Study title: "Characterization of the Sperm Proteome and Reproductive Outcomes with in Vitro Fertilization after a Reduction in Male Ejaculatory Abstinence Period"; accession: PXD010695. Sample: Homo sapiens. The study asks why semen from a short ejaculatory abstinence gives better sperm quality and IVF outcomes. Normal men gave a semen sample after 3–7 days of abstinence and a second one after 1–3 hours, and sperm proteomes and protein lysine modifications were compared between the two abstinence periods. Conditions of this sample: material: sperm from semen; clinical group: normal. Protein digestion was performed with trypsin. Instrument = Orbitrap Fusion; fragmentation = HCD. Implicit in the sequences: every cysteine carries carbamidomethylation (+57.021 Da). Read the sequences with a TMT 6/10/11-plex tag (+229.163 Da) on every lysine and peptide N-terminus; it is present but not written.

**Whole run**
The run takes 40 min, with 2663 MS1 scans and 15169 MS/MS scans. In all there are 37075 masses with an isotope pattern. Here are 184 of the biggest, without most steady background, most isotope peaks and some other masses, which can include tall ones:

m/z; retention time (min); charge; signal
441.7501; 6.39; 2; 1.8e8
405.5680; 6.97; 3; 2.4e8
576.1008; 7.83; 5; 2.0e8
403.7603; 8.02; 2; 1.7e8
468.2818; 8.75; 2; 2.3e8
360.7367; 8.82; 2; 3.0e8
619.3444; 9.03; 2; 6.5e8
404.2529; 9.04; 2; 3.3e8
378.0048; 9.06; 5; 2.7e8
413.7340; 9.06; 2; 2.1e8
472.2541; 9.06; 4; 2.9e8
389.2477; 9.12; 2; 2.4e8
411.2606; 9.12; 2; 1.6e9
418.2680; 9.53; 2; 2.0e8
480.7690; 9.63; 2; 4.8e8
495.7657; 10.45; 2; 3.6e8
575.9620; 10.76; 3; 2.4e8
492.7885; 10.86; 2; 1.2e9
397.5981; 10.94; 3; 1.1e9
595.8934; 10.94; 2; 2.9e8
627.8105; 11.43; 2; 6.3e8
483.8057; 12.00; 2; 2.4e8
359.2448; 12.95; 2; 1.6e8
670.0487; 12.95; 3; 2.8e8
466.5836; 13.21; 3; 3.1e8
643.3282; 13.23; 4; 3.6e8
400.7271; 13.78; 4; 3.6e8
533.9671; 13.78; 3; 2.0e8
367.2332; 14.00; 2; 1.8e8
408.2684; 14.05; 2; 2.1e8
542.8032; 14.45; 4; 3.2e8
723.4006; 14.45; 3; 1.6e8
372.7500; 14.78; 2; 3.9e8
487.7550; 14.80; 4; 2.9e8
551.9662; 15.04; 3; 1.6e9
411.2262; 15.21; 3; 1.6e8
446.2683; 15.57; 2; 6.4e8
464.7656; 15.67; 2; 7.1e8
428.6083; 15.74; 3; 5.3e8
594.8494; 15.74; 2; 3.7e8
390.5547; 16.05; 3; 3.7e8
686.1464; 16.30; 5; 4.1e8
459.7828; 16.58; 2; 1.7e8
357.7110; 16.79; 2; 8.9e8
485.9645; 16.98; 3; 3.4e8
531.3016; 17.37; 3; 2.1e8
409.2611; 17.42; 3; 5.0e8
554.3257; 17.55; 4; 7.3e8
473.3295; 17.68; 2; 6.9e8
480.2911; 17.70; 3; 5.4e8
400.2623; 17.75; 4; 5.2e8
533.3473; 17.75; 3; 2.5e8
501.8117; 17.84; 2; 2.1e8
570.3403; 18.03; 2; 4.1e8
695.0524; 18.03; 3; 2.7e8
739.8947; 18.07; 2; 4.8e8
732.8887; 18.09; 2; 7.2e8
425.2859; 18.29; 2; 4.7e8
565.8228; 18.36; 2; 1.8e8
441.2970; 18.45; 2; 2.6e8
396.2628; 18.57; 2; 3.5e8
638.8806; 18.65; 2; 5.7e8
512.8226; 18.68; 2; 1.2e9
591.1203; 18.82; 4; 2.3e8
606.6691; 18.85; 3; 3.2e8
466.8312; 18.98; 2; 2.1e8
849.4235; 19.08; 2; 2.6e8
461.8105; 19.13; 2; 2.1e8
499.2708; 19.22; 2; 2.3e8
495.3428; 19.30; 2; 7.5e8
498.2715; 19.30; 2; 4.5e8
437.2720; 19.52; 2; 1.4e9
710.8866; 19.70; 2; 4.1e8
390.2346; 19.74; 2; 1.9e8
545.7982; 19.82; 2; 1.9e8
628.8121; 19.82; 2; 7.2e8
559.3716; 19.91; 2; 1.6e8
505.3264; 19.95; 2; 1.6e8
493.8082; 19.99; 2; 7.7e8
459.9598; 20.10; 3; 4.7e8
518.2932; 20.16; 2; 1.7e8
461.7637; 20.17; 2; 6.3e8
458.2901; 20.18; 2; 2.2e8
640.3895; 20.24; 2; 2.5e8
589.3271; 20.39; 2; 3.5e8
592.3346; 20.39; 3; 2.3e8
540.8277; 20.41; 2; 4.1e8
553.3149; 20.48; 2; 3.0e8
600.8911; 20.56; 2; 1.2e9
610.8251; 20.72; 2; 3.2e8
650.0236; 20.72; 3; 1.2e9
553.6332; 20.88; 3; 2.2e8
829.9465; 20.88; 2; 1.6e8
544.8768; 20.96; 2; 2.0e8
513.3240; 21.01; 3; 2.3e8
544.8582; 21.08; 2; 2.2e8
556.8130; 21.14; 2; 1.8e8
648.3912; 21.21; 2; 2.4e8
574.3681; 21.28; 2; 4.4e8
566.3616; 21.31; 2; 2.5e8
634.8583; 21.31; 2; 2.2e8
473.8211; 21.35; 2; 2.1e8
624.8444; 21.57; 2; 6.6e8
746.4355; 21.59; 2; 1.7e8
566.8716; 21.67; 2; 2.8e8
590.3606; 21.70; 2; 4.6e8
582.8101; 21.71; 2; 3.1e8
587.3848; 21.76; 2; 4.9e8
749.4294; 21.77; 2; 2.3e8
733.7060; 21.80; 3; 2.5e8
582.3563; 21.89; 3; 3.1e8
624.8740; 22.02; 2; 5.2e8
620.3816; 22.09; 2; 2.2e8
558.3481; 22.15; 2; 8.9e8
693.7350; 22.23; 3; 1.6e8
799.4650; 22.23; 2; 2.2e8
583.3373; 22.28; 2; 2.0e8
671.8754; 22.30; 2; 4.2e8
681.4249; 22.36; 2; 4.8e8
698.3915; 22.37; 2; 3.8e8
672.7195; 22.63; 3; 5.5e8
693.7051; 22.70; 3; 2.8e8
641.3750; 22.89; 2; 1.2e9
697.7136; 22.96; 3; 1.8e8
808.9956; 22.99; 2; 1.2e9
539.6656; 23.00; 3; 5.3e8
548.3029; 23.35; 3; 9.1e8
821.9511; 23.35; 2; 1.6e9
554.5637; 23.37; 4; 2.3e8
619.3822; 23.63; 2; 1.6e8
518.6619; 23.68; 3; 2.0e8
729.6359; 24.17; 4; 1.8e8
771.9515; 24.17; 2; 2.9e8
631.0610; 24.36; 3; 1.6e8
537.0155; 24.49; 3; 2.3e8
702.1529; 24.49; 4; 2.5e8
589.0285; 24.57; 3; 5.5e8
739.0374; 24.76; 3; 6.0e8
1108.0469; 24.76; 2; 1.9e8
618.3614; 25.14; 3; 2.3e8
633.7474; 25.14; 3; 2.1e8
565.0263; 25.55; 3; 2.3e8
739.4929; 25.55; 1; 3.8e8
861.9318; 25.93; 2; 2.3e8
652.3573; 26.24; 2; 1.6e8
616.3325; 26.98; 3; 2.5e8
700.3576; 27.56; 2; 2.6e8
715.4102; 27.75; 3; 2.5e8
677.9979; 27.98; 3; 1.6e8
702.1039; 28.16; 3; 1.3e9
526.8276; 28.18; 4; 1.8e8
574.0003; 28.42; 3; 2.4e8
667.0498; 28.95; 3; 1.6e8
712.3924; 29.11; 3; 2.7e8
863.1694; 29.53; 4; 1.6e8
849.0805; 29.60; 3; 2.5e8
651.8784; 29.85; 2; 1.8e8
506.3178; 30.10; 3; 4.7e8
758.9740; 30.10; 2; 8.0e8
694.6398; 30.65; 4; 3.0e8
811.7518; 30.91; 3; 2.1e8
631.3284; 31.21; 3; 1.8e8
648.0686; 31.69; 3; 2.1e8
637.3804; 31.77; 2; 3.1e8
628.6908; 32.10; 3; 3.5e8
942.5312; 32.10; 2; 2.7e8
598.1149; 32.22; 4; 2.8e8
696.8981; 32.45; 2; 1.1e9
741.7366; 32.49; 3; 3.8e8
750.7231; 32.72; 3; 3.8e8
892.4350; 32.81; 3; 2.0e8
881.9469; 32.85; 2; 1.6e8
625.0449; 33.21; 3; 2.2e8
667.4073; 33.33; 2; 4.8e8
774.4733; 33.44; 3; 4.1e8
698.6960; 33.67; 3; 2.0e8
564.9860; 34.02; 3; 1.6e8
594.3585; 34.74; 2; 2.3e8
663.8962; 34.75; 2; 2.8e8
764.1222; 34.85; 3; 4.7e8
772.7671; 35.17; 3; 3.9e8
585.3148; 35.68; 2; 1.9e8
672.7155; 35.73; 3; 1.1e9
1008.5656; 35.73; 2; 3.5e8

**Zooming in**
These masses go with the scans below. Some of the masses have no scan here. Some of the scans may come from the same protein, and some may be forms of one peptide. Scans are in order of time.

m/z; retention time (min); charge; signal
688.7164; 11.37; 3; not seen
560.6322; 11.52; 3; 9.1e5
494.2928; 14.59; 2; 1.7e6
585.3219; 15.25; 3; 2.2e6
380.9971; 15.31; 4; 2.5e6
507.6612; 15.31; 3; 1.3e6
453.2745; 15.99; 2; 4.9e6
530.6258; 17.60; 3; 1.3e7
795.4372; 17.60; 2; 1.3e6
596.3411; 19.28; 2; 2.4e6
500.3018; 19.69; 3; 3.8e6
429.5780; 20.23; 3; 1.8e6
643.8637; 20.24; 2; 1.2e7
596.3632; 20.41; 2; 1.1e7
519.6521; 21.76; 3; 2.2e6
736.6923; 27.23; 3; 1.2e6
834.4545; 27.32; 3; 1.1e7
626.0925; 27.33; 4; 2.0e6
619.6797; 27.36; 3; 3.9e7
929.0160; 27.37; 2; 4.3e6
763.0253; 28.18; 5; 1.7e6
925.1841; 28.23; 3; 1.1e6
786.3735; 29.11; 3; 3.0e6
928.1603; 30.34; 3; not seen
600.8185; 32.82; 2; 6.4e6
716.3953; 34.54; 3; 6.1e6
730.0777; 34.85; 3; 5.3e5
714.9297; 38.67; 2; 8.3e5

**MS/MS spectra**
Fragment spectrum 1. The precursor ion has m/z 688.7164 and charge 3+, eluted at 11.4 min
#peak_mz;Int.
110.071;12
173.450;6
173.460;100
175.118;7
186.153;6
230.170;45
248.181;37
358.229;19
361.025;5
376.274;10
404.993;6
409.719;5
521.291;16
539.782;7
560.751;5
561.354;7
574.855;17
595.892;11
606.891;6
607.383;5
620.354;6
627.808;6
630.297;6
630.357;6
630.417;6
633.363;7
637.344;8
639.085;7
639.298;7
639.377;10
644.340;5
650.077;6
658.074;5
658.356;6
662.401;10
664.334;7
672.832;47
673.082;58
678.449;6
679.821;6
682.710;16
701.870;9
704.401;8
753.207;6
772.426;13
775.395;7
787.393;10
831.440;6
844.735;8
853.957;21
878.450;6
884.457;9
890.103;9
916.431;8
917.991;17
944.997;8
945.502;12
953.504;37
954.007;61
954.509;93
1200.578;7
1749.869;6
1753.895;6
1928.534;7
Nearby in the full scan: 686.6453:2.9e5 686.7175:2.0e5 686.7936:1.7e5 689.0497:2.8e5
Peak annotations: 376.274 y1 | 561.354 y3 | 662.401 y4 | 574.855 y6++ | 639.377 y7++ | 772.426 y9++ | 853.957 y10++ | 358.229 b1 | 521.291 b2 | 658.356 b3 | 787.393 b4 | 916.431 b5 | 637.344 b6++ | 701.870 b7++ | 630.357 a3 | 682.710 precursor-H2O+++ | 110.071 immonium H | 230.170 whole tag
Candidate: QYHEEKETGQK
Assignment confidence: confident, 99%
Other possibilities: none in contention
Protein: Endoplasmic reticulum lectin 1 (ERLEC1, Q96DZ1)

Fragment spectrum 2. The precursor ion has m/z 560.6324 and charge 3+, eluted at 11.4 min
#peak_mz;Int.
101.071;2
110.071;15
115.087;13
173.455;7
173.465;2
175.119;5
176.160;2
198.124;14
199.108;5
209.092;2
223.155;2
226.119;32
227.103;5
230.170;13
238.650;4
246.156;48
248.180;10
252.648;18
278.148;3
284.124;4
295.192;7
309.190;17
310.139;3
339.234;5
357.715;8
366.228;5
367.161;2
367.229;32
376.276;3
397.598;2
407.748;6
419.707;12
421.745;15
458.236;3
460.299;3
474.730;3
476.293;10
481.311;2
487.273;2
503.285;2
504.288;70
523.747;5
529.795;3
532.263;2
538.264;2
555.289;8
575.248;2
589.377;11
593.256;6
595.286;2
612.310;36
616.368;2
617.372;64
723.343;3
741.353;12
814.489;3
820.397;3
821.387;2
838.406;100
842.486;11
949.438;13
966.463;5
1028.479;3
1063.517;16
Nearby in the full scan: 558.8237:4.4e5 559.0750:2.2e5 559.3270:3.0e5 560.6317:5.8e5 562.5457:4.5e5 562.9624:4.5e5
Peak annotations: 175.119 y1 | 246.156 y2 | 458.236 y4 | 555.289 y5 | 278.148 y5++ | 612.310 y6 | 741.353 y7 | 838.406 y8 | 419.707 y8++ | 966.463 y9 | 1063.517 y10 | 532.263 y10++ | 367.229 b1 | 504.288 b2 | 252.648 b2++ | 617.372 b3 | 309.190 b3++ | 357.715 b4++ | 842.486 b5 | 421.745 b5++ | 538.264 y5-NH3 | 595.286 y6-NH3 | 723.343 y7-H2O | 820.397 y8-H2O | 949.438 y9-NH3 | 474.730 y9-H2O++ | 523.747 y10-NH3++ | 339.234 a1 | 476.293 a2 | 589.377 a3 | 814.489 a5 | 198.124 int PQ-CO | 199.108 int PE-CO | 209.092 int PE-H2O | 226.119 int PQ | 227.103 int PE | 284.124 int PEG | 310.139 int PPD | 367.161 int GPPD | 593.256 int PEGPPD | 101.071 immonium Q | 110.071 immonium H | 230.170 whole tag
Candidate: HHLPQPEGPPDAR
Assignment confidence: confident, 99%
Other possibilities: none in contention
Protein: Protein Shroom2 (SHROOM2, Q13796)

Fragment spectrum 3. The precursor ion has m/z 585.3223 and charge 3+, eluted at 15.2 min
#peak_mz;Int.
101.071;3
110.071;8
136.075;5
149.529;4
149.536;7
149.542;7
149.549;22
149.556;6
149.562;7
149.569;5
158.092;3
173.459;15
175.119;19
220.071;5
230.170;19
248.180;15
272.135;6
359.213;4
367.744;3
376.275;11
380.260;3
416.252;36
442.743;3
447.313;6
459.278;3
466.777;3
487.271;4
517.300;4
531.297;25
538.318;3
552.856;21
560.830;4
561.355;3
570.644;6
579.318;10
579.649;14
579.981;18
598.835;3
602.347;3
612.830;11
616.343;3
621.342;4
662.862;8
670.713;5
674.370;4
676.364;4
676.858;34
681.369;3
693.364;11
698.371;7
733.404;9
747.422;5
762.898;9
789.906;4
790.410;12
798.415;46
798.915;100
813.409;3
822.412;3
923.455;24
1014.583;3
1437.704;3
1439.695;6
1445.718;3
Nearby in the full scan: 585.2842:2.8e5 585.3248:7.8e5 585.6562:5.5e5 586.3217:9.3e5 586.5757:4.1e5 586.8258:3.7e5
Peak annotations: 175.119 y1 | 693.364 y5 | 822.412 y6 | 923.455 y7 | 698.371 y9++ | 359.213 b1 | 416.252 b3++ | 466.777 b4++ | 531.297 b5++ | 612.830 b6++ | 676.858 b7++ | 733.404 b8++ | 158.092 y1-NH3 | 272.135 y2-NH3 | 579.318 precursor-H2O+++ | 579.649 precursor-NH3+++ | 101.071 immonium Q | 136.075 immonium Y | 230.170 whole tag | 579.981 precursor-NH3+++ isotope
Candidate: EKDTEYQLNR
Assignment confidence: confident, 99%
Other possibilities: none in contention
Protein: TBC domain-containing protein kinase-like protein (TBCK, Q8TEA7)

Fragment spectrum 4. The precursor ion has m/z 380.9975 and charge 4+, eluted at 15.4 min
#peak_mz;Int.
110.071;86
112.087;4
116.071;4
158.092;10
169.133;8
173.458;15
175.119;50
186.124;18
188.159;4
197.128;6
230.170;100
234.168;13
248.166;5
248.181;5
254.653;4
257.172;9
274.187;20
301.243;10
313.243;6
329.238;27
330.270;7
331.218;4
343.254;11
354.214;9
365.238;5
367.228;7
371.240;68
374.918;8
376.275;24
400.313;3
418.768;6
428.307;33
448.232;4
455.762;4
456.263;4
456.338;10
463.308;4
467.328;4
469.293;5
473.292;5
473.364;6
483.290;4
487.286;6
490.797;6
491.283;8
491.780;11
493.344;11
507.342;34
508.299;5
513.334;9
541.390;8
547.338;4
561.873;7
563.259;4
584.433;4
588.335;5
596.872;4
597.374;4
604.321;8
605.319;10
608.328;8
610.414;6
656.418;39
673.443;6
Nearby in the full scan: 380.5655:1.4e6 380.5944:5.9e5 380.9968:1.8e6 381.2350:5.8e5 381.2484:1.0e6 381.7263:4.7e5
Peak annotations: 175.119 y1 | 274.187 y2 | 371.240 y3 | 186.124 y3++ | 508.299 y4 | 254.653 y4++ | 490.797 y6++ | 547.338 y7++ | 596.872 y8++ | 329.238 b1 | 428.307 b2 | 541.390 b3 | 656.418 b4 | 507.342 b5++ | 158.092 y1-NH3 | 354.214 y3-NH3 | 301.243 a1 | 400.313 a2 | 169.133 int PV-CO | 197.128 int PV | 473.292 int DK | 110.071 immonium H | 112.087 immonium R-NH3 | 230.170 whole tag | 597.374 y8++ isotope
Candidate: VVIDKHPVR
Assignment confidence: confident, 99%
Other possibilities: none in contention
Protein: CTD nuclear envelope phosphatase 1 (CTDNEP1, O95476)

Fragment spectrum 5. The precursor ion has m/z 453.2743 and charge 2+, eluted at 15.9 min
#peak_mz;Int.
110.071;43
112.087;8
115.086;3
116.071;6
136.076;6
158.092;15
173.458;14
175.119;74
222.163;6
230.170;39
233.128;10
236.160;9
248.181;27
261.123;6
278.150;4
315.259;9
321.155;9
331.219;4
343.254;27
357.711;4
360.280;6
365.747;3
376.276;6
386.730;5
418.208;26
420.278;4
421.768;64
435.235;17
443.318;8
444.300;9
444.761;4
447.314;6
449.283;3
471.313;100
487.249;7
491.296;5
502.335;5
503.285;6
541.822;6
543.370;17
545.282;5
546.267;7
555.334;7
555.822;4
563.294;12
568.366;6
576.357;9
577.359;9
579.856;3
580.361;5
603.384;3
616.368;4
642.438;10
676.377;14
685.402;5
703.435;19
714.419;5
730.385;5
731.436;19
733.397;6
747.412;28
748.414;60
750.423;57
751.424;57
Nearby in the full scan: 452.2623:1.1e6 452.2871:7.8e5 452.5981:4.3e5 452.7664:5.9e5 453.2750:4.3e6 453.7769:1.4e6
Peak annotations: none made
Candidate: none found

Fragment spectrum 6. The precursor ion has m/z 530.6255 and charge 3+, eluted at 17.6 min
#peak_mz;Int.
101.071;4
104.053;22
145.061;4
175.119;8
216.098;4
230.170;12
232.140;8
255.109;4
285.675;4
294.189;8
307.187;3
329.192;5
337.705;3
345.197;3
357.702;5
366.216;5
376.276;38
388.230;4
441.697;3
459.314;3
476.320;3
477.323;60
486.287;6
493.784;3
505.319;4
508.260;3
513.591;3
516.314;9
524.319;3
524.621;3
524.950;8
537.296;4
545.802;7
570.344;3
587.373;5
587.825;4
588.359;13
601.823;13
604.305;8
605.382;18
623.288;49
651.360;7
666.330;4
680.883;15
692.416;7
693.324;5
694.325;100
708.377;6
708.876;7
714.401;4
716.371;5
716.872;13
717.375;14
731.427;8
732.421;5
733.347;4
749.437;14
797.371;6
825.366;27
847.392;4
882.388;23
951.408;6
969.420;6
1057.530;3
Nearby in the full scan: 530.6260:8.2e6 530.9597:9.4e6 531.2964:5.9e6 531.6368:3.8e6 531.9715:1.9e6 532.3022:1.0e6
Peak annotations: 175.119 y1 | 388.230 y3 | 604.305 y5 | 733.347 y6 | 847.392 y7 | 1057.530 y9 | 493.784 b6++ | 537.296 b7++ | 601.823 b8++ | 651.360 b9++ | 708.377 b10++ | 516.314 b2-NH3 | 307.187 b3-NH3++ | 524.621 precursor-H2O+++ | 524.950 precursor-NH3+++ | 230.170 whole tag | 708.876 b10++ isotope
Candidate: FRPLNESEVNR
Assignment confidence: probable, 90%
Other possibilities: none in contention
Protein: Kinesin-1 heavy chain (KIF5B, P33176)

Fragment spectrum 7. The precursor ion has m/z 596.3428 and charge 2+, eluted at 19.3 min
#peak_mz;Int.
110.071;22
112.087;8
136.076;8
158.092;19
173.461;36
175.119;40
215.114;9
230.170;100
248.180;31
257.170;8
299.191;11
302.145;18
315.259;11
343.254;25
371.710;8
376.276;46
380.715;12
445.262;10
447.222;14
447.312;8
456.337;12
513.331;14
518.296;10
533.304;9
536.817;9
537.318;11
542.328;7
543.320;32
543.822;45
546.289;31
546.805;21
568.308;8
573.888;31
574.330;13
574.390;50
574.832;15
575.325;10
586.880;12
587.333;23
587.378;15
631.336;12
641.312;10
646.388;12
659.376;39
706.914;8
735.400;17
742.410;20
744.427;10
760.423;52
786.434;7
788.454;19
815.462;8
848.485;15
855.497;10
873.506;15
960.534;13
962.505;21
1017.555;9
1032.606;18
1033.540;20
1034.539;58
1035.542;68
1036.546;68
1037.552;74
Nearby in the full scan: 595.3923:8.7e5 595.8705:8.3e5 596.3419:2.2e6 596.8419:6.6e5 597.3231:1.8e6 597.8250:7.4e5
Peak annotations: 175.119 y1 | 533.304 y5 | 646.388 y6 | 447.222 b2 | 546.289 b3 | 659.376 b4 | 760.423 b5 | 873.506 b6 | 960.534 b7 | 1017.555 b8 | 158.092 y1-NH3 | 215.114 y2-NH3 | 302.145 y3-NH3 | 742.410 b5-H2O | 855.497 b6-H2O | 518.296 a3 | 587.333 precursor-H2O++ | 112.087 immonium R-NH3 | 230.170 whole tag
Candidate: GCVITISGR
Assignment confidence: confident, 99%
Other possibilities: none in contention
Protein: Cytosolic acyl coenzyme A thioester hydrolase (ACOT7, O00154)

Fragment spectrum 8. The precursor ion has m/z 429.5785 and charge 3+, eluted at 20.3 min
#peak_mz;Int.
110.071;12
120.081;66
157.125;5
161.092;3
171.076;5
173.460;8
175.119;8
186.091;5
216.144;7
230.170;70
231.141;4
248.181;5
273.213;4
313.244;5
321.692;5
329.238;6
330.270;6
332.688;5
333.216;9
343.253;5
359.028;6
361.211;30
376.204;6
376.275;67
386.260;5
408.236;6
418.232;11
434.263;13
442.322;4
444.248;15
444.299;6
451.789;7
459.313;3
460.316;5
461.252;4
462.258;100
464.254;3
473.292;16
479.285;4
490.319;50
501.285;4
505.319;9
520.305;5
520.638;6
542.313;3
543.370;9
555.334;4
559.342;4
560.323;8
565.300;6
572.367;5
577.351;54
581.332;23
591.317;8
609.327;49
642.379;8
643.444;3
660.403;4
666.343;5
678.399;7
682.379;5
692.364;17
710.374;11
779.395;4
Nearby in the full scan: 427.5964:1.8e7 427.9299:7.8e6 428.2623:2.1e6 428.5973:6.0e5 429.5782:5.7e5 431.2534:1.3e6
Peak annotations: 376.275 y1 | 490.319 y2 | 577.351 y3 | 678.399 y4 | 361.211 b1 | 462.258 b2 | 609.327 b3 | 710.374 b4 | 473.292 y2-NH3 | 559.342 y3-H2O | 560.323 y3-NH3 | 444.248 b2-H2O | 591.317 b3-H2O | 692.364 b4-H2O | 779.395 b5-H2O | 333.216 a1 | 434.263 a2 | 581.332 a3 | 682.379 a4 | 120.081 immonium F | 230.170 whole tag
Candidate: MTFTSNK
Assignment confidence: confident, 99%
Other possibilities: none in contention
Protein: Cytosolic acyl coenzyme A thioester hydrolase (ACOT7, O00154) (or a close relative)

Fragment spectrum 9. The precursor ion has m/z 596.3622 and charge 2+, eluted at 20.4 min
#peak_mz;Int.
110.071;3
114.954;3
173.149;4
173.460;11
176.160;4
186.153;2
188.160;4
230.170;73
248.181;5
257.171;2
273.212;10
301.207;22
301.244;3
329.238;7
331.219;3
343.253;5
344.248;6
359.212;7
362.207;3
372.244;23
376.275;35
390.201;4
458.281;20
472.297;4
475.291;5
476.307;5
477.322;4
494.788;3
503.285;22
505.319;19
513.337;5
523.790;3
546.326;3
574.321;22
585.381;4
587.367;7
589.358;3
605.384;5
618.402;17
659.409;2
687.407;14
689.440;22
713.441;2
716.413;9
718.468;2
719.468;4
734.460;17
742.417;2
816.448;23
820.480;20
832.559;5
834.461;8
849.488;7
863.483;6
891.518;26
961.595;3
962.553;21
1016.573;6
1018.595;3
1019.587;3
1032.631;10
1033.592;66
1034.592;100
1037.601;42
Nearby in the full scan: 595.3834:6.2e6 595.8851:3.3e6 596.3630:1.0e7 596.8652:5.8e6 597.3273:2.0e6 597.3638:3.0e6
Peak annotations: 376.275 y1 | 505.319 y2 | 618.402 y3 | 689.440 y4 | 820.480 y5 | 891.518 y6 | 301.207 b1 | 372.244 b2 | 503.285 b3 | 574.321 b4 | 687.407 b5 | 816.448 b6 | 273.212 a1 | 344.248 a2 | 475.291 a3 | 546.326 a4 | 659.409 a5 | 230.170 whole tag
Candidate: AAMALEK
Assignment confidence: confident, 99%
Other possibilities: none in contention
Protein: Ferritin light chain (FTL, P02792)

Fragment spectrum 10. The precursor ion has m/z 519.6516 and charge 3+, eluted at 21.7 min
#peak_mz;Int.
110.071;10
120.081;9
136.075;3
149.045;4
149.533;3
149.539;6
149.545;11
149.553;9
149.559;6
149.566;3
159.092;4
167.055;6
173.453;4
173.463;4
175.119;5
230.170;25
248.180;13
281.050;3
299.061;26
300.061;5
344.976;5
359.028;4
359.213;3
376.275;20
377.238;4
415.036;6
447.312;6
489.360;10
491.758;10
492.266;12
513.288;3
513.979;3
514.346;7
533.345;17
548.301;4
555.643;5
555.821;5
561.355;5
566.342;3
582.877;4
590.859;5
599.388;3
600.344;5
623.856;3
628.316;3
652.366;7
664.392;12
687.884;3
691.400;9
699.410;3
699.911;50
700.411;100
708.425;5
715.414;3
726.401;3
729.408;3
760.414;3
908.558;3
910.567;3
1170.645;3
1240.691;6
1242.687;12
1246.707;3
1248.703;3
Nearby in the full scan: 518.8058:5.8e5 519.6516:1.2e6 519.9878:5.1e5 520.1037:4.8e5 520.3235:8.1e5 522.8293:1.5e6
Peak annotations: 376.275 y1 | 447.312 y2 | 561.355 y3 | 708.425 y4 | 533.345 y5++ | 590.859 y6++ | 377.238 b1 | 492.266 b2 | 555.821 b5++ | 691.400 y4-NH3 | 513.979 precursor-NH3+++ | 120.081 immonium F | 230.170 whole tag
Candidate: FDKFNAK
Assignment confidence: confident, 99%
Other possibilities: none in contention
Protein: AMP deaminase 2 (AMPD2, Q01433)

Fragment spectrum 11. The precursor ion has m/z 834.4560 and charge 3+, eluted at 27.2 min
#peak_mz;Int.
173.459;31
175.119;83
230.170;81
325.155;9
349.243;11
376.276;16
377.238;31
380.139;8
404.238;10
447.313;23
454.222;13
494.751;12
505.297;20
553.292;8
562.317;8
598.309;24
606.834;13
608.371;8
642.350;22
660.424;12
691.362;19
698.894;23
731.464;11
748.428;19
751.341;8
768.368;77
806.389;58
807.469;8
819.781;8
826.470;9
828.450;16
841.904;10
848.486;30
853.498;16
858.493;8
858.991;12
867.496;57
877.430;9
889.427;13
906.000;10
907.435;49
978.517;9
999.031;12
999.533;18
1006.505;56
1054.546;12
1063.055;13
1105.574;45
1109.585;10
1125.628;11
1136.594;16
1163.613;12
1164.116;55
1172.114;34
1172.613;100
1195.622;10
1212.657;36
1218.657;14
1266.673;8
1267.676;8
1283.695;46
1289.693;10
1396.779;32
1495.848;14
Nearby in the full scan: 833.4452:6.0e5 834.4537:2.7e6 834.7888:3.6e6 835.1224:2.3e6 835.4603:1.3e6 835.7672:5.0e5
Peak annotations: 175.119 y1 | 768.368 y6 | 1125.628 y7 | 1212.657 y8 | 606.834 y8++ | 1283.695 y9 | 642.350 y9++ | 1396.779 y10 | 698.894 y10++ | 1495.848 y11 | 748.428 y11++ | 848.486 y13++ | 906.000 y14++ | 999.031 y16++ | 1063.055 y17++ | 377.238 b1 | 505.297 b2 | 562.317 b3 | 691.362 b4 | 806.389 b5 | 907.435 b6 | 1006.505 b7 | 1105.574 b8 | 1218.657 b9 | 1289.693 b10 | 867.496 b12++ | 1164.116 b17++ | 751.341 y6-NH3 | 1195.622 y8-NH3 | 1266.673 y9-NH3 | 1054.546 y17-NH3++ | 889.427 b6-H2O | 858.493 b12-H2O++ | 858.991 b12-NH3++ | 349.243 a1 | 828.450 precursor-H2O+++ | 230.170 whole tag | 999.533 y16++ isotope | 1267.676 y9-NH3 isotope
Candidate: FQGEDTVVIASKPYAFDR
Assignment confidence: confident, 99%
Other possibilities: none in contention
Protein: Kinesin-1 heavy chain (KIF5B, P33176)

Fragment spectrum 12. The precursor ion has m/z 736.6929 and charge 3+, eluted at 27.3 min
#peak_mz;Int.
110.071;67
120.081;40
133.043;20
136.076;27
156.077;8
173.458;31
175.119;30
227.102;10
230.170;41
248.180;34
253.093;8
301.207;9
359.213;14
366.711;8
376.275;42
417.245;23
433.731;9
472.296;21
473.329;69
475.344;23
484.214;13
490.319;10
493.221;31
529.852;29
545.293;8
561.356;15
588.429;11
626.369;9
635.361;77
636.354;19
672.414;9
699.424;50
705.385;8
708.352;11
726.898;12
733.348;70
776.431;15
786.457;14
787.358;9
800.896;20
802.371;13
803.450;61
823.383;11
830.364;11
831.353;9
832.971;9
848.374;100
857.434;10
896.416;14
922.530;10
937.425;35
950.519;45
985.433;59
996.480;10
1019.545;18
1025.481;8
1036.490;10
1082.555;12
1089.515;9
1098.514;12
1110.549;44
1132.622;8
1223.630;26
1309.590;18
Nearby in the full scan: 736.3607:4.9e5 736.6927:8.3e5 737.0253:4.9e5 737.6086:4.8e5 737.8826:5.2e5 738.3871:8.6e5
Peak annotations: 175.119 y1 | 417.245 y3 | 733.348 y7 | 848.374 y8 | 985.433 y9 | 493.221 y9++ | 1098.514 y10 | 787.358 y14++ | 359.213 b1 | 472.296 b2 | 635.361 b3 | 803.450 b5 | 950.519 b6 | 1110.549 b7 | 1223.630 b8 | 896.416 b14++ | 830.364 y8-H2O | 831.353 y8-NH3 | 484.214 y9-H2O++ | 922.530 a6 | 1082.555 a7 | 253.093 int HN[Deamidated] | 110.071 immonium H | 120.081 immonium F | 133.043 immonium C(cam) | 136.076 immonium Y | 230.170 whole tag
Candidate: ELYPAFCIHN[Deamidated]GGSDLER
Assignment confidence: confident, 99%
Other possibilities: none in contention
Protein: Ubiquitin-protein ligase E3C (UBE3C, Q15386)

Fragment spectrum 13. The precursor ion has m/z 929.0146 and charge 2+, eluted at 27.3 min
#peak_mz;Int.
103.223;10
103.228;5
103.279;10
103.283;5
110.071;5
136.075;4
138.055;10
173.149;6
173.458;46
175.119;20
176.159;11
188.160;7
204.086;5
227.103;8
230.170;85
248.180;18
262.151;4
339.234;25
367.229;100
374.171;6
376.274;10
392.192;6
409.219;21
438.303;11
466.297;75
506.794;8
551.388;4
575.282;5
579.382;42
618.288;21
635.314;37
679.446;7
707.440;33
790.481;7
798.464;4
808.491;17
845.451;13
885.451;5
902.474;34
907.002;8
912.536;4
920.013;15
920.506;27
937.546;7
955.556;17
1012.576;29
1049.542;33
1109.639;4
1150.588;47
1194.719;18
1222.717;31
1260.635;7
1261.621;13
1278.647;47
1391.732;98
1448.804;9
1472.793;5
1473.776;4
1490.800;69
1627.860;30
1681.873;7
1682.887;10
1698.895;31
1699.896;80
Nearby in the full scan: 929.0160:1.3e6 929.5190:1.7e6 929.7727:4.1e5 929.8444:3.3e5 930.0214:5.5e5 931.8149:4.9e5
Peak annotations: 175.119 y1 | 262.151 y2 | 409.219 y3 | 635.314 y5 | 845.451 y7 | 902.474 y8 | 1049.542 y9 | 1150.588 y10 | 1278.647 y11 | 1391.732 y12 | 1490.800 y13 | 367.229 b1 | 466.297 b2 | 579.382 b3 | 707.440 b4 | 808.491 b5 | 955.556 b6 | 1012.576 b7 | 506.794 b7++ | 1109.639 b8 | 1222.717 b9 | 1448.804 b11 | 392.192 y3-NH3 | 618.288 y5-NH3 | 885.451 y8-NH3 | 1260.635 y11-H2O | 1261.621 y11-NH3 | 1472.793 y13-H2O | 1473.776 y13-NH3 | 790.481 b5-H2O | 937.546 b6-H2O | 339.234 a1 | 438.303 a2 | 551.388 a3 | 679.446 a4 | 1194.719 a9 | 920.013 precursor-H2O++ | 920.506 precursor-NH3++ | 227.103 int PE | 374.171 int PEF | 110.071 immonium H | 230.170 whole tag
Candidate: HVLQTFGPIPEFSR
Assignment confidence: confident, 99%
Other possibilities: none in contention
Protein: Lambda-crystallin homolog (CRYL1, Q9Y2S2)

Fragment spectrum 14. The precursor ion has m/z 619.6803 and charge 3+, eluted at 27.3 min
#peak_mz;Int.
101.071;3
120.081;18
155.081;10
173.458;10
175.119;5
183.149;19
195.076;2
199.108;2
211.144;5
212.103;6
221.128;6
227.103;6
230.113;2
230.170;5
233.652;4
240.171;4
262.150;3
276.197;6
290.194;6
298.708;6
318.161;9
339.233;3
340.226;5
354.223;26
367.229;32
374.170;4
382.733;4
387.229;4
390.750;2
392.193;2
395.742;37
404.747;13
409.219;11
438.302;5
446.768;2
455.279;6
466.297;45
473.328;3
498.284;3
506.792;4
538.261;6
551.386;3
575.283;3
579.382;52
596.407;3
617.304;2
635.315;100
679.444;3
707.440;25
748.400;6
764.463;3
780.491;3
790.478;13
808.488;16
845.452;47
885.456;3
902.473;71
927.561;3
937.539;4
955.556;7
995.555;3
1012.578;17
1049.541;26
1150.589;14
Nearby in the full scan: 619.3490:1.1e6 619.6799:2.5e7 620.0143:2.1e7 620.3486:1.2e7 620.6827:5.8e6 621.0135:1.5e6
The same neutral mass as scan 13, in a different charge state and at about the same time. Recurring here: that scan's y1, y2, y3, y5, y7, y8, y9 and y10.
Peak annotations: 175.119 y1 | 262.150 y2 | 409.219 y3 | 538.261 y4 | 635.315 y5 | 318.161 y5++ | 748.400 y6 | 845.452 y7 | 902.473 y8 | 1049.541 y9 | 1150.589 y10 | 367.229 b1 | 466.297 b2 | 233.652 b2++ | 579.382 b3 | 290.194 b3++ | 707.440 b4 | 354.223 b4++ | 808.488 b5 | 404.747 b5++ | 955.556 b6 | 1012.578 b7 | 506.792 b7++ | 392.193 y3-NH3 | 617.304 y5-H2O | 790.478 b5-H2O | 395.742 b5-H2O++ | 937.539 b6-H2O | 995.555 b7-NH3 | 498.284 b7-NH3++ | 339.233 a1 | 438.302 a2 | 551.386 a3 | 679.444 a4 | 780.491 a5 | 927.561 a6 | 155.081 int GP | 183.149 int PI-CO | 199.108 int PE-CO | 211.144 int PI | 212.103 int QT-H2O | 227.103 int PE | 230.113 int QT | 374.170 int PEF | 101.071 immonium Q | 120.081 immonium F | 230.170 whole tag
Candidate: HVLQTFGPIPEFSR
Assignment confidence: confident, 99%
Other possibilities: none in contention
Protein: Lambda-crystallin homolog (CRYL1, Q9Y2S2)

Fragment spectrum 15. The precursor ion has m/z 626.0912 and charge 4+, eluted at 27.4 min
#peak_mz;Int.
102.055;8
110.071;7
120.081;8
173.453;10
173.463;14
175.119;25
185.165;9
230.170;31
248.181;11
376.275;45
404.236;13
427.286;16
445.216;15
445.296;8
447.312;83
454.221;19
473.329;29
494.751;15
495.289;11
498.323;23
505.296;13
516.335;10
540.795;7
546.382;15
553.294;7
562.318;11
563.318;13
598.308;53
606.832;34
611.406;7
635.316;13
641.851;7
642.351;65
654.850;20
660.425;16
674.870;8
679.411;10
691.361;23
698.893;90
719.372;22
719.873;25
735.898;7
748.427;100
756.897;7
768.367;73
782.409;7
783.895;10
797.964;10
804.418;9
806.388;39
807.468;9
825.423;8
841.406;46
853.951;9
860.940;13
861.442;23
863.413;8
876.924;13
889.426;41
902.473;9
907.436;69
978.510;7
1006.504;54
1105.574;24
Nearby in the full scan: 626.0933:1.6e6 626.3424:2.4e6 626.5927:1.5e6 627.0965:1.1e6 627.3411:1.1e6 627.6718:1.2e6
Same neutral mass as scan 11, at another charge and at about the same time. Shared peaks include that scan's b7, b8, y1, y6, y8++, y9++, y10++ and y11++.
Peak annotations: 175.119 y1 | 768.367 y6 | 563.318 y7++ | 606.832 y8++ | 642.351 y9++ | 698.893 y10++ | 748.427 y11++ | 797.964 y12++ | 505.296 b2 | 562.318 b3 | 691.361 b4 | 806.388 b5 | 907.436 b6 | 1006.504 b7 | 1105.574 b8 | 889.426 b6-H2O | 978.510 a7 | 427.286 int SK-H2O | 445.296 int SK | 498.323 int ASK-H2O | 516.335 int ASK | 102.055 immonium E | 120.081 immonium F | 230.170 whole tag
Candidate: FQGEDTVVIASKPYAFDR
Assignment confidence: confident, 99%
Other possibilities: none in contention
Protein: Kinesin-1 heavy chain (KIF5B, P33176)

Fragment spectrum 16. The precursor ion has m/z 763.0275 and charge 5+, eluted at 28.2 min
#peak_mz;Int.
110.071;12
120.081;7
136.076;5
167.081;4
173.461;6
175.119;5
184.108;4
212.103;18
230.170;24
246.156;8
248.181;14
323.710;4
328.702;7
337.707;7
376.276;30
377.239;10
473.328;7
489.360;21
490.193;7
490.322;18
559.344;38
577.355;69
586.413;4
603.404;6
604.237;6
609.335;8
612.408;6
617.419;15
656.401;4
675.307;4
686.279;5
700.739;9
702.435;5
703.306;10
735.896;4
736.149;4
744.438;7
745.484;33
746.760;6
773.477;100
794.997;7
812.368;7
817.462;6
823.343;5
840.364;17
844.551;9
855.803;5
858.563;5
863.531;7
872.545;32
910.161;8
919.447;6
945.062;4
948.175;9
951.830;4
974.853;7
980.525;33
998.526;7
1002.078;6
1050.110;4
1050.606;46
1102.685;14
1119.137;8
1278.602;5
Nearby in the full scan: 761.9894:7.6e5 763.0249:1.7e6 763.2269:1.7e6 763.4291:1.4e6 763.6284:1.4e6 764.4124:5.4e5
Peak annotations: 376.276 y1 | 489.360 y2 | 617.419 y3 | 745.484 y4 | 858.563 y5 | 1102.685 y7 | 794.997 y9++ | 863.531 y10++ | 945.062 y11++ | 1002.078 y12++ | 1050.606 y13++ | 700.739 y13+++ | 1119.137 y14++ | 817.462 y16+++ | 855.803 y17+++ | 910.161 y18+++ | 948.175 y19+++ | 980.525 y20+++ | 377.239 b1 | 490.322 b2 | 577.355 b3 | 773.477 b5 | 872.545 b6 | 559.344 b3-H2O | 656.401 b4-H2O | 844.551 a6 | 184.108 int PN-CO | 212.103 int PN | 490.193 int PNYD | 604.237 int PNYDN | 703.306 int PNYDNV | 998.526 int PNYHKE | 110.071 immonium H | 120.081 immonium F | 136.076 immonium Y | 230.170 whole tag
Candidate: FLSPVVPNYDNVHPNYHKEPFLQQLK
Assignment confidence: confident, 99%
Other possibilities: none in contention
Protein: Eukaryotic translation initiation factor 3 subunit L (EIF3L, Q9Y262)

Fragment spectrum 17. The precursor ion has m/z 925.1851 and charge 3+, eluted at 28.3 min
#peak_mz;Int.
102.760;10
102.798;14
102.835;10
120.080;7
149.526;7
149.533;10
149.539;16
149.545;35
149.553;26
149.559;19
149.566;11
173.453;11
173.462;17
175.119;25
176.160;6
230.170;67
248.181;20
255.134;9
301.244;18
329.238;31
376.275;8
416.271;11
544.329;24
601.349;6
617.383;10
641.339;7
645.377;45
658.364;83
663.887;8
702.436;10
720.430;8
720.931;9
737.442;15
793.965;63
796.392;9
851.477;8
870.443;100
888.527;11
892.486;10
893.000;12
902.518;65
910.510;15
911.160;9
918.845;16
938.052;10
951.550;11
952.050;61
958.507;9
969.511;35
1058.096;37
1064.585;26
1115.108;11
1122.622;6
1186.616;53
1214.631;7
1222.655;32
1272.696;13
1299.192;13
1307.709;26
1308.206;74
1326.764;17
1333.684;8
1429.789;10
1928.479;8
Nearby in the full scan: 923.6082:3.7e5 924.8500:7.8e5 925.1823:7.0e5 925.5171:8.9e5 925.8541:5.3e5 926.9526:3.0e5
Peak annotations: 175.119 y1 | 658.364 y7 | 870.443 y9 | 969.511 y10 | 1326.764 y11 | 663.887 y11++ | 720.430 y12++ | 793.965 y13++ | 851.477 y14++ | 1064.585 y18++ | 1115.108 y19++ | 1222.655 y21++ | 329.238 b1 | 416.271 b2 | 544.329 b3 | 645.377 b4 | 958.507 b7 | 1186.616 b9 | 1333.684 b10 | 902.518 b12++ | 952.050 b13++ | 1058.096 b15++ | 641.339 y7-NH3 | 301.244 a1 | 617.383 a4 | 918.845 precursor-H2O+++ | 120.080 immonium F | 230.170 whole tag | 720.931 y12++ isotope
Candidate: VSQTPESLDFLKVPDQGAAGVR selected as M+1
Assignment confidence: confident, 99%
Other possibilities: none in contention
Protein: Unconventional myosin-Ie (MYO1E, Q12965)

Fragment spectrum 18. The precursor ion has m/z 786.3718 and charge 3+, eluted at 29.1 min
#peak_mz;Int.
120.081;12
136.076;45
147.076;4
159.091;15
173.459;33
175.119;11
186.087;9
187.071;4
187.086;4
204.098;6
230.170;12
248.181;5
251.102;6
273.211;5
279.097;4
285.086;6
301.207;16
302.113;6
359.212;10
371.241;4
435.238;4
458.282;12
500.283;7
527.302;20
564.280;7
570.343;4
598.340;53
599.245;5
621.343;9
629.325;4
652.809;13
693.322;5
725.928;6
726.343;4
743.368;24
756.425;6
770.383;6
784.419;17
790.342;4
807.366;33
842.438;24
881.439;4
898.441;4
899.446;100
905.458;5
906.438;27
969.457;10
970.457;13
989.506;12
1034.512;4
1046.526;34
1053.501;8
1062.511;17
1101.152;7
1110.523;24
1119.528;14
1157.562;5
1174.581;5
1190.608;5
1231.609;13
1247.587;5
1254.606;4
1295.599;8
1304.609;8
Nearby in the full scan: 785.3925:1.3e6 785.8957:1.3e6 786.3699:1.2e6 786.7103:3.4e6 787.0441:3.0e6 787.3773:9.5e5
Peak annotations: 175.119 y1 | 435.238 y3 | 564.280 y4 | 693.322 y5 | 807.366 y6 | 906.438 y7 | 1053.501 y8 | 1110.523 y9 | 1295.599 y11 | 301.207 b1 | 527.302 b3 | 598.340 b4 | 784.419 b5 | 899.446 b6 | 1062.511 b7 | 1119.528 b8 | 1247.587 b9 | 1304.609 b10 | 371.241 y3-CH4SO | 500.283 y4-CH4SO | 629.325 y5-CH4SO | 743.368 y6-CH4SO | 790.342 y6-NH3 | 842.438 y7-CH4SO | 989.506 y8-CH4SO | 1046.526 y9-CH4SO | 1174.581 y10-CH4SO | 1231.609 y11-CH4SO | 881.439 b6-H2O | 273.211 a1 | 570.343 a4 | 756.425 a5 | 1034.512 a7 | 186.087 int GQ | 251.102 int DY-CO | 279.097 int DY | 302.113 int WD | 599.245 int PEAWD | 120.081 immonium F | 136.076 immonium Y | 159.091 immonium W | 230.170 whole tag
Candidate: APEAWDYGQGFVNEEM[Oxidation]IR
Assignment confidence: confident, 99%
Other possibilities: none in contention
Protein: NADH-cytochrome b5 reductase 3 (CYB5R3, P00387)

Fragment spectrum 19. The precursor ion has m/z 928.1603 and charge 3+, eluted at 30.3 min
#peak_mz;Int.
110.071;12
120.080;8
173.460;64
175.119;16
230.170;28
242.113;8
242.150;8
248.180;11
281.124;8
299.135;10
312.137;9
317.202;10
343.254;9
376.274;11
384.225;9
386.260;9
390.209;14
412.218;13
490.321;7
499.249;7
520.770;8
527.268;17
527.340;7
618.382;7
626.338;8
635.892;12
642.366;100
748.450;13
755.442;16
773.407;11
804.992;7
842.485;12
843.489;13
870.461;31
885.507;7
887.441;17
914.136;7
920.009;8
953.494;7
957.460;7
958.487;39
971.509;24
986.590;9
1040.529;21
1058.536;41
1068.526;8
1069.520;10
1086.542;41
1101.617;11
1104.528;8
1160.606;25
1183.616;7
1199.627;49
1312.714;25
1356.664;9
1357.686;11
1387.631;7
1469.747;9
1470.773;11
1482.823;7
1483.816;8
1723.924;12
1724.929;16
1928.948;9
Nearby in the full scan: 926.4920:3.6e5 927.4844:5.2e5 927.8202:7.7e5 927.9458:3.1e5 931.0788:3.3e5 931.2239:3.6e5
Peak annotations: 175.119 y1 | 390.209 y3 | 527.268 y4 | 626.338 y5 | 773.407 y6 | 887.441 y7 | 958.487 y8 | 1086.542 y9 | 1199.627 y10 | 1312.714 y11 | 1482.823 y13 | 1723.924 y16 | 317.202 b1 | 527.340 b3 | 642.366 b4 | 870.461 b6 | 971.509 b7 | 1058.536 b8 | 1356.664 b12 | 1469.747 b13 | 1068.526 y9-H2O | 1069.520 y9-NH3 | 953.494 b7-H2O | 1040.529 b8-H2O | 386.260 a2 | 242.113 int SPG | 242.150 int LQ | 299.135 int PGSG | 412.218 int PGSGL | 110.071 immonium H | 120.080 immonium F | 230.170 whole tag | 1483.816 y13 isotope | 1724.929 y16 isotope
Candidate: SPLDPMTSPGSGLILQANFVHSQR selected as M+1
Assignment confidence: confident, 99%
Other possibilities: none in contention
Protein: 3',5'-cyclic-AMP phosphodiesterase 4D (PDE4D, Q08499)

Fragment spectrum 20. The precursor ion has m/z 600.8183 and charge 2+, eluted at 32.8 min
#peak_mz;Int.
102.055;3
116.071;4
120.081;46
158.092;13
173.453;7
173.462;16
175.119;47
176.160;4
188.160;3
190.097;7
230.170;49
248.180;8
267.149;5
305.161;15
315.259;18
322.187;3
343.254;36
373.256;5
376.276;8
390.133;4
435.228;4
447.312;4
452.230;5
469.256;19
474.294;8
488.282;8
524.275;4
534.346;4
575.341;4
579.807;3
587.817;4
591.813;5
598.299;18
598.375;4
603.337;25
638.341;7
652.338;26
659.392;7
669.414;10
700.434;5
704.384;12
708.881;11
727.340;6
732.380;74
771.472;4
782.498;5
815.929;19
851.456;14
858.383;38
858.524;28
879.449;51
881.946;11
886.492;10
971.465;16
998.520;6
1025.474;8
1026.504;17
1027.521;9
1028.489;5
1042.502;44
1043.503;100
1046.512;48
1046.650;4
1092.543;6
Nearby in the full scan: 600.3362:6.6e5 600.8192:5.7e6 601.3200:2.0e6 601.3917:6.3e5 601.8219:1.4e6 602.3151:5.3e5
Peak annotations: 175.119 y1 | 322.187 y2 | 469.256 y3 | 598.299 y4 | 727.340 y5 | 858.383 y6 | 343.254 b1 | 474.294 b2 | 603.337 b3 | 732.380 b4 | 879.449 b5 | 158.092 y1-NH3 | 305.161 y2-NH3 | 452.230 y3-NH3 | 315.259 a1 | 575.341 a3 | 704.384 a4 | 851.456 a5 | 591.813 precursor-H2O++ | 390.133 int MEE | 102.055 immonium E | 120.081 immonium F | 230.170 whole tag
Candidate: IMEEFFR
Assignment confidence: probable, 90%
Other possibilities: LMEEFFR (unlikely, 10%)
The I/L forms fit the peaks equally well.
Protein: 3',5'-cyclic-AMP phosphodiesterase 4D (PDE4D, Q08499) (or a close relative)

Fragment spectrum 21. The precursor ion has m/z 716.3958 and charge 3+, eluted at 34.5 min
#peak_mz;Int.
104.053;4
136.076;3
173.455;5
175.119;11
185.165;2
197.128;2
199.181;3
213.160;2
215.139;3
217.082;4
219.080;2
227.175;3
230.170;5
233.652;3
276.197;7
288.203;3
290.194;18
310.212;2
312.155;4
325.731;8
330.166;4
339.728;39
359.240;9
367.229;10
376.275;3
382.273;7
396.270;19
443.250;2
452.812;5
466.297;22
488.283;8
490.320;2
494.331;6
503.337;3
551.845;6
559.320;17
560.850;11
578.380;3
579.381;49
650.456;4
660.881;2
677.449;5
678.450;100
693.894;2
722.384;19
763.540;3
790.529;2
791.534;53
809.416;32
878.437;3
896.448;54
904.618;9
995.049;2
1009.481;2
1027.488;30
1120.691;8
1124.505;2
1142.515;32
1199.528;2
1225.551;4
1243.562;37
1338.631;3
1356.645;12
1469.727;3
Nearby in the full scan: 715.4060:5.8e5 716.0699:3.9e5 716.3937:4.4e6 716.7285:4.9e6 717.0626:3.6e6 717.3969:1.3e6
Peak annotations: 175.119 y1 | 288.203 y2 | 359.240 y3 | 488.283 y4 | 559.320 y5 | 722.384 y6 | 809.416 y7 | 896.448 y8 | 1027.488 y9 | 1142.515 y10 | 1243.562 y11 | 1356.645 y12 | 1469.727 y13 | 367.229 b1 | 466.297 b2 | 233.652 b2++ | 579.381 b3 | 290.194 b3++ | 678.450 b4 | 339.728 b4++ | 791.534 b5 | 396.270 b5++ | 904.618 b6 | 452.812 b6++ | 503.337 b7++ | 1120.691 b8 | 560.850 b8++ | 878.437 y8-H2O | 1009.481 y9-H2O | 1124.505 y10-H2O | 1225.551 y11-H2O | 1338.631 y12-H2O | 494.331 b7-H2O++ | 551.845 b8-H2O++ | 660.881 b10-H2O++ | 650.456 a4 | 763.540 a5 | 185.165 int VL-CO | 197.128 int LT-H2O | 199.181 int IL-CO | 213.160 int VL | 215.139 int LT | 217.082 int TD | 219.080 int MS | 227.175 int IL | 312.155 int LTD-H2O | 330.166 int LTD | 443.250 int ILTD | 104.053 immonium M | 136.076 immonium Y | 230.170 whole tag
Candidate: HVLVILTDMSSYAEALR
Assignment confidence: confident, 99%
Other possibilities: none in contention
Protein: V-type proton ATPase subunit B, brain isoform (ATP6V1B2, P21281) (or a close relative)

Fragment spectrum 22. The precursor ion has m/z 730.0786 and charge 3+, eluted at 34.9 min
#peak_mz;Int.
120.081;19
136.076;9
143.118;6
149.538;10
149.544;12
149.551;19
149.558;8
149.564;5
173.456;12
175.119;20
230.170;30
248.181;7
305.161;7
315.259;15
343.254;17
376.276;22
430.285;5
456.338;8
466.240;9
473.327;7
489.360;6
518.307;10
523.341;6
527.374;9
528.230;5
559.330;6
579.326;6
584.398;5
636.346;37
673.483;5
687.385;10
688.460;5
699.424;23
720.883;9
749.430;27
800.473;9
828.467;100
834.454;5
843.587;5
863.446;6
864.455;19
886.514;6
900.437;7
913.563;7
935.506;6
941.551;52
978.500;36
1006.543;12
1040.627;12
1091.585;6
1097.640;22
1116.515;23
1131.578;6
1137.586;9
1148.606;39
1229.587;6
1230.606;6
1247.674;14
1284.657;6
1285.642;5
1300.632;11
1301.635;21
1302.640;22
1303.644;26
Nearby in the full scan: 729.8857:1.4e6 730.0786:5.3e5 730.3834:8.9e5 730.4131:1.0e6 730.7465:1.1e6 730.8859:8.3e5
Peak annotations: 175.119 y1 | 466.240 y4 | 579.326 y5 | 636.346 y6 | 749.430 y7 | 864.455 y8 | 978.500 y9 | 1091.585 y10 | 1148.606 y11 | 1247.674 y12 | 343.254 b1 | 456.338 b2 | 527.374 b3 | 584.398 b4 | 699.424 b5 | 828.467 b6 | 941.551 b7 | 1040.627 b8 | 1097.640 b9 | 305.161 y2-NH3 | 1131.578 y11-NH3 | 315.259 a1 | 800.473 a6 | 120.081 immonium F | 230.170 whole tag
Candidate: LLAGDEIVGINDIGLSGFR
Assignment confidence: confident, 99%
Other possibilities: none in contention
Protein: Protein Shroom2 (SHROOM2, Q13796)

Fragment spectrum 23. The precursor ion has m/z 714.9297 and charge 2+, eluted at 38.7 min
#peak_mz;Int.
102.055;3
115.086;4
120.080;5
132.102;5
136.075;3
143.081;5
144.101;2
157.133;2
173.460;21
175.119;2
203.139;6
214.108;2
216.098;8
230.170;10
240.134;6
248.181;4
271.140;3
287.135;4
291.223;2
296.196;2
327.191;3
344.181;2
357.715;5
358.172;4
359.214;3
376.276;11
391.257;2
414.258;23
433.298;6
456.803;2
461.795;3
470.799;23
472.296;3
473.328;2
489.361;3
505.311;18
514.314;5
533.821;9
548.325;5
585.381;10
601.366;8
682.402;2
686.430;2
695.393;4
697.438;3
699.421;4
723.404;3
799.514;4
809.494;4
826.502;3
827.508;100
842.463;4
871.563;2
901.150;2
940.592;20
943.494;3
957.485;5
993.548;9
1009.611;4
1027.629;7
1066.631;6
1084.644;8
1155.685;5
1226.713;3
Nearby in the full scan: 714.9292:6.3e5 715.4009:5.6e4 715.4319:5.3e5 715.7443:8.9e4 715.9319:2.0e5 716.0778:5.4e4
Peak annotations: 132.102 y1 | 203.139 y2 | 359.214 b1 | 472.296 b2 | 585.381 b3 | 827.508 b5 | 940.592 b6 | 1027.629 b7 | 1084.644 b8 | 1155.685 b9 | 1226.713 b10 | 809.494 b5-H2O | 1009.611 b7-H2O | 1066.631 b8-H2O | 799.514 a5 | 216.098 int SGA | 271.140 int GAAA | 287.135 int SGAA | 102.055 immonium E | 230.170 whole tag
Candidate: ELIEIISGAAAL
Assignment confidence: confident, 99%
Other possibilities: none in contention
Protein: ATP synthase F(1) complex subunit gamma, mitochondrial (ATP5F1C, P36542)

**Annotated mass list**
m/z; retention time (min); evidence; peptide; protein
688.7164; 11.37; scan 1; QYHEEKETGQK; ERLEC1
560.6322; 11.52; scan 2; HHLPQPEGPPDAR; SHROOM2
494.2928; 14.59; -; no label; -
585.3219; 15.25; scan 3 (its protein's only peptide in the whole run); EKDTEYQLNR; TBCK (rests on one peptide)
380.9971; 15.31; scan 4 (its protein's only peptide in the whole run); VVIDKHPVR; CTDNEP1 (rests on one peptide)
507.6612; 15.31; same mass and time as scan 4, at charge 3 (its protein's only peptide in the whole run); VVIDKHPVR; CTDNEP1 (rests on one peptide)
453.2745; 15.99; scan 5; no label; -
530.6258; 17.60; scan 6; FRPLNESEVNR; KIF5B
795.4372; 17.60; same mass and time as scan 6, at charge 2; FRPLNESEVNR; KIF5B
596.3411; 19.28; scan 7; GCVITISGR; ACOT7
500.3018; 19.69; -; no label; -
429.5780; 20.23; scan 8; MTFTSNK; ACOT7 (or a close relative)
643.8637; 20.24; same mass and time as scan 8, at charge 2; MTFTSNK; ACOT7 (or a close relative)
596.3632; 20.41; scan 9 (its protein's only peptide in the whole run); AAMALEK; FTL (rests on one peptide)
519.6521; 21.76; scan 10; FDKFNAK; AMPD2
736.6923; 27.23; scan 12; ELYPAFCIHN[Deamidated]GGSDLER; UBE3C
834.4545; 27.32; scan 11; FQGEDTVVIASKPYAFDR; KIF5B
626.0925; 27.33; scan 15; FQGEDTVVIASKPYAFDR; KIF5B
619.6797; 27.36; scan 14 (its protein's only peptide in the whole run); HVLQTFGPIPEFSR; CRYL1 (rests on one peptide)
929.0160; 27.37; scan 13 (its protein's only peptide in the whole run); HVLQTFGPIPEFSR; CRYL1 (rests on one peptide)
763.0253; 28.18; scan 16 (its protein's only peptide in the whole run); FLSPVVPNYDNVHPNYHKEPFLQQLK; EIF3L (rests on one peptide)
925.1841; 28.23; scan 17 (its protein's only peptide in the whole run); VSQTPESLDFLKVPDQGAAGVR selected as M+1; MYO1E (rests on one peptide)
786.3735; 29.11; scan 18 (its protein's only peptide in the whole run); APEAWDYGQGFVNEEM[Oxidation]IR; CYB5R3 (rests on one peptide)
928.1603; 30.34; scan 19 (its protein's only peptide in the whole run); SPLDPMTSPGSGLILQANFVHSQR selected as M+1; PDE4D (rests on one peptide)
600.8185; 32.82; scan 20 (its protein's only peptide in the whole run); IMEEFFR; PDE4D (or a close relative) (rests on one peptide)
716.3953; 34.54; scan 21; HVLVILTDMSSYAEALR; ATP6V1B2 (or a close relative)
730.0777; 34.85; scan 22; LLAGDEIVGINDIGLSGFR; SHROOM2
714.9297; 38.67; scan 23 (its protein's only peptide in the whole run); ELIEIISGAAAL; ATP5F1C (rests on one peptide)

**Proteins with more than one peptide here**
- Scans 2 and 22: 2 peptides of Protein Shroom2 (SHROOM2, Q13796). These scans cover residues 68-86 and 518-530 of its 1616 residues.
- Scans 6, 11 and 15: 2 peptides of Kinesin-1 heavy chain (KIF5B, P33176). These scans cover residues 15-25 and 33-50 of its 963 residues.
- Scans 7 and 8: 2 peptides of Cytosolic acyl coenzyme A thioester hydrolase (ACOT7, O00154). These scans cover residues 287-302 of its 380 residues. 1 of the peptides could also come from a close relative.
- Scans 19 and 20: 2 peptides of 3',5'-cyclic-AMP phosphodiesterase 4D (PDE4D, Q08499). These scans cover residues 164-187 and 638-644 of its 809 residues. 1 of the peptides could also come from a close relative.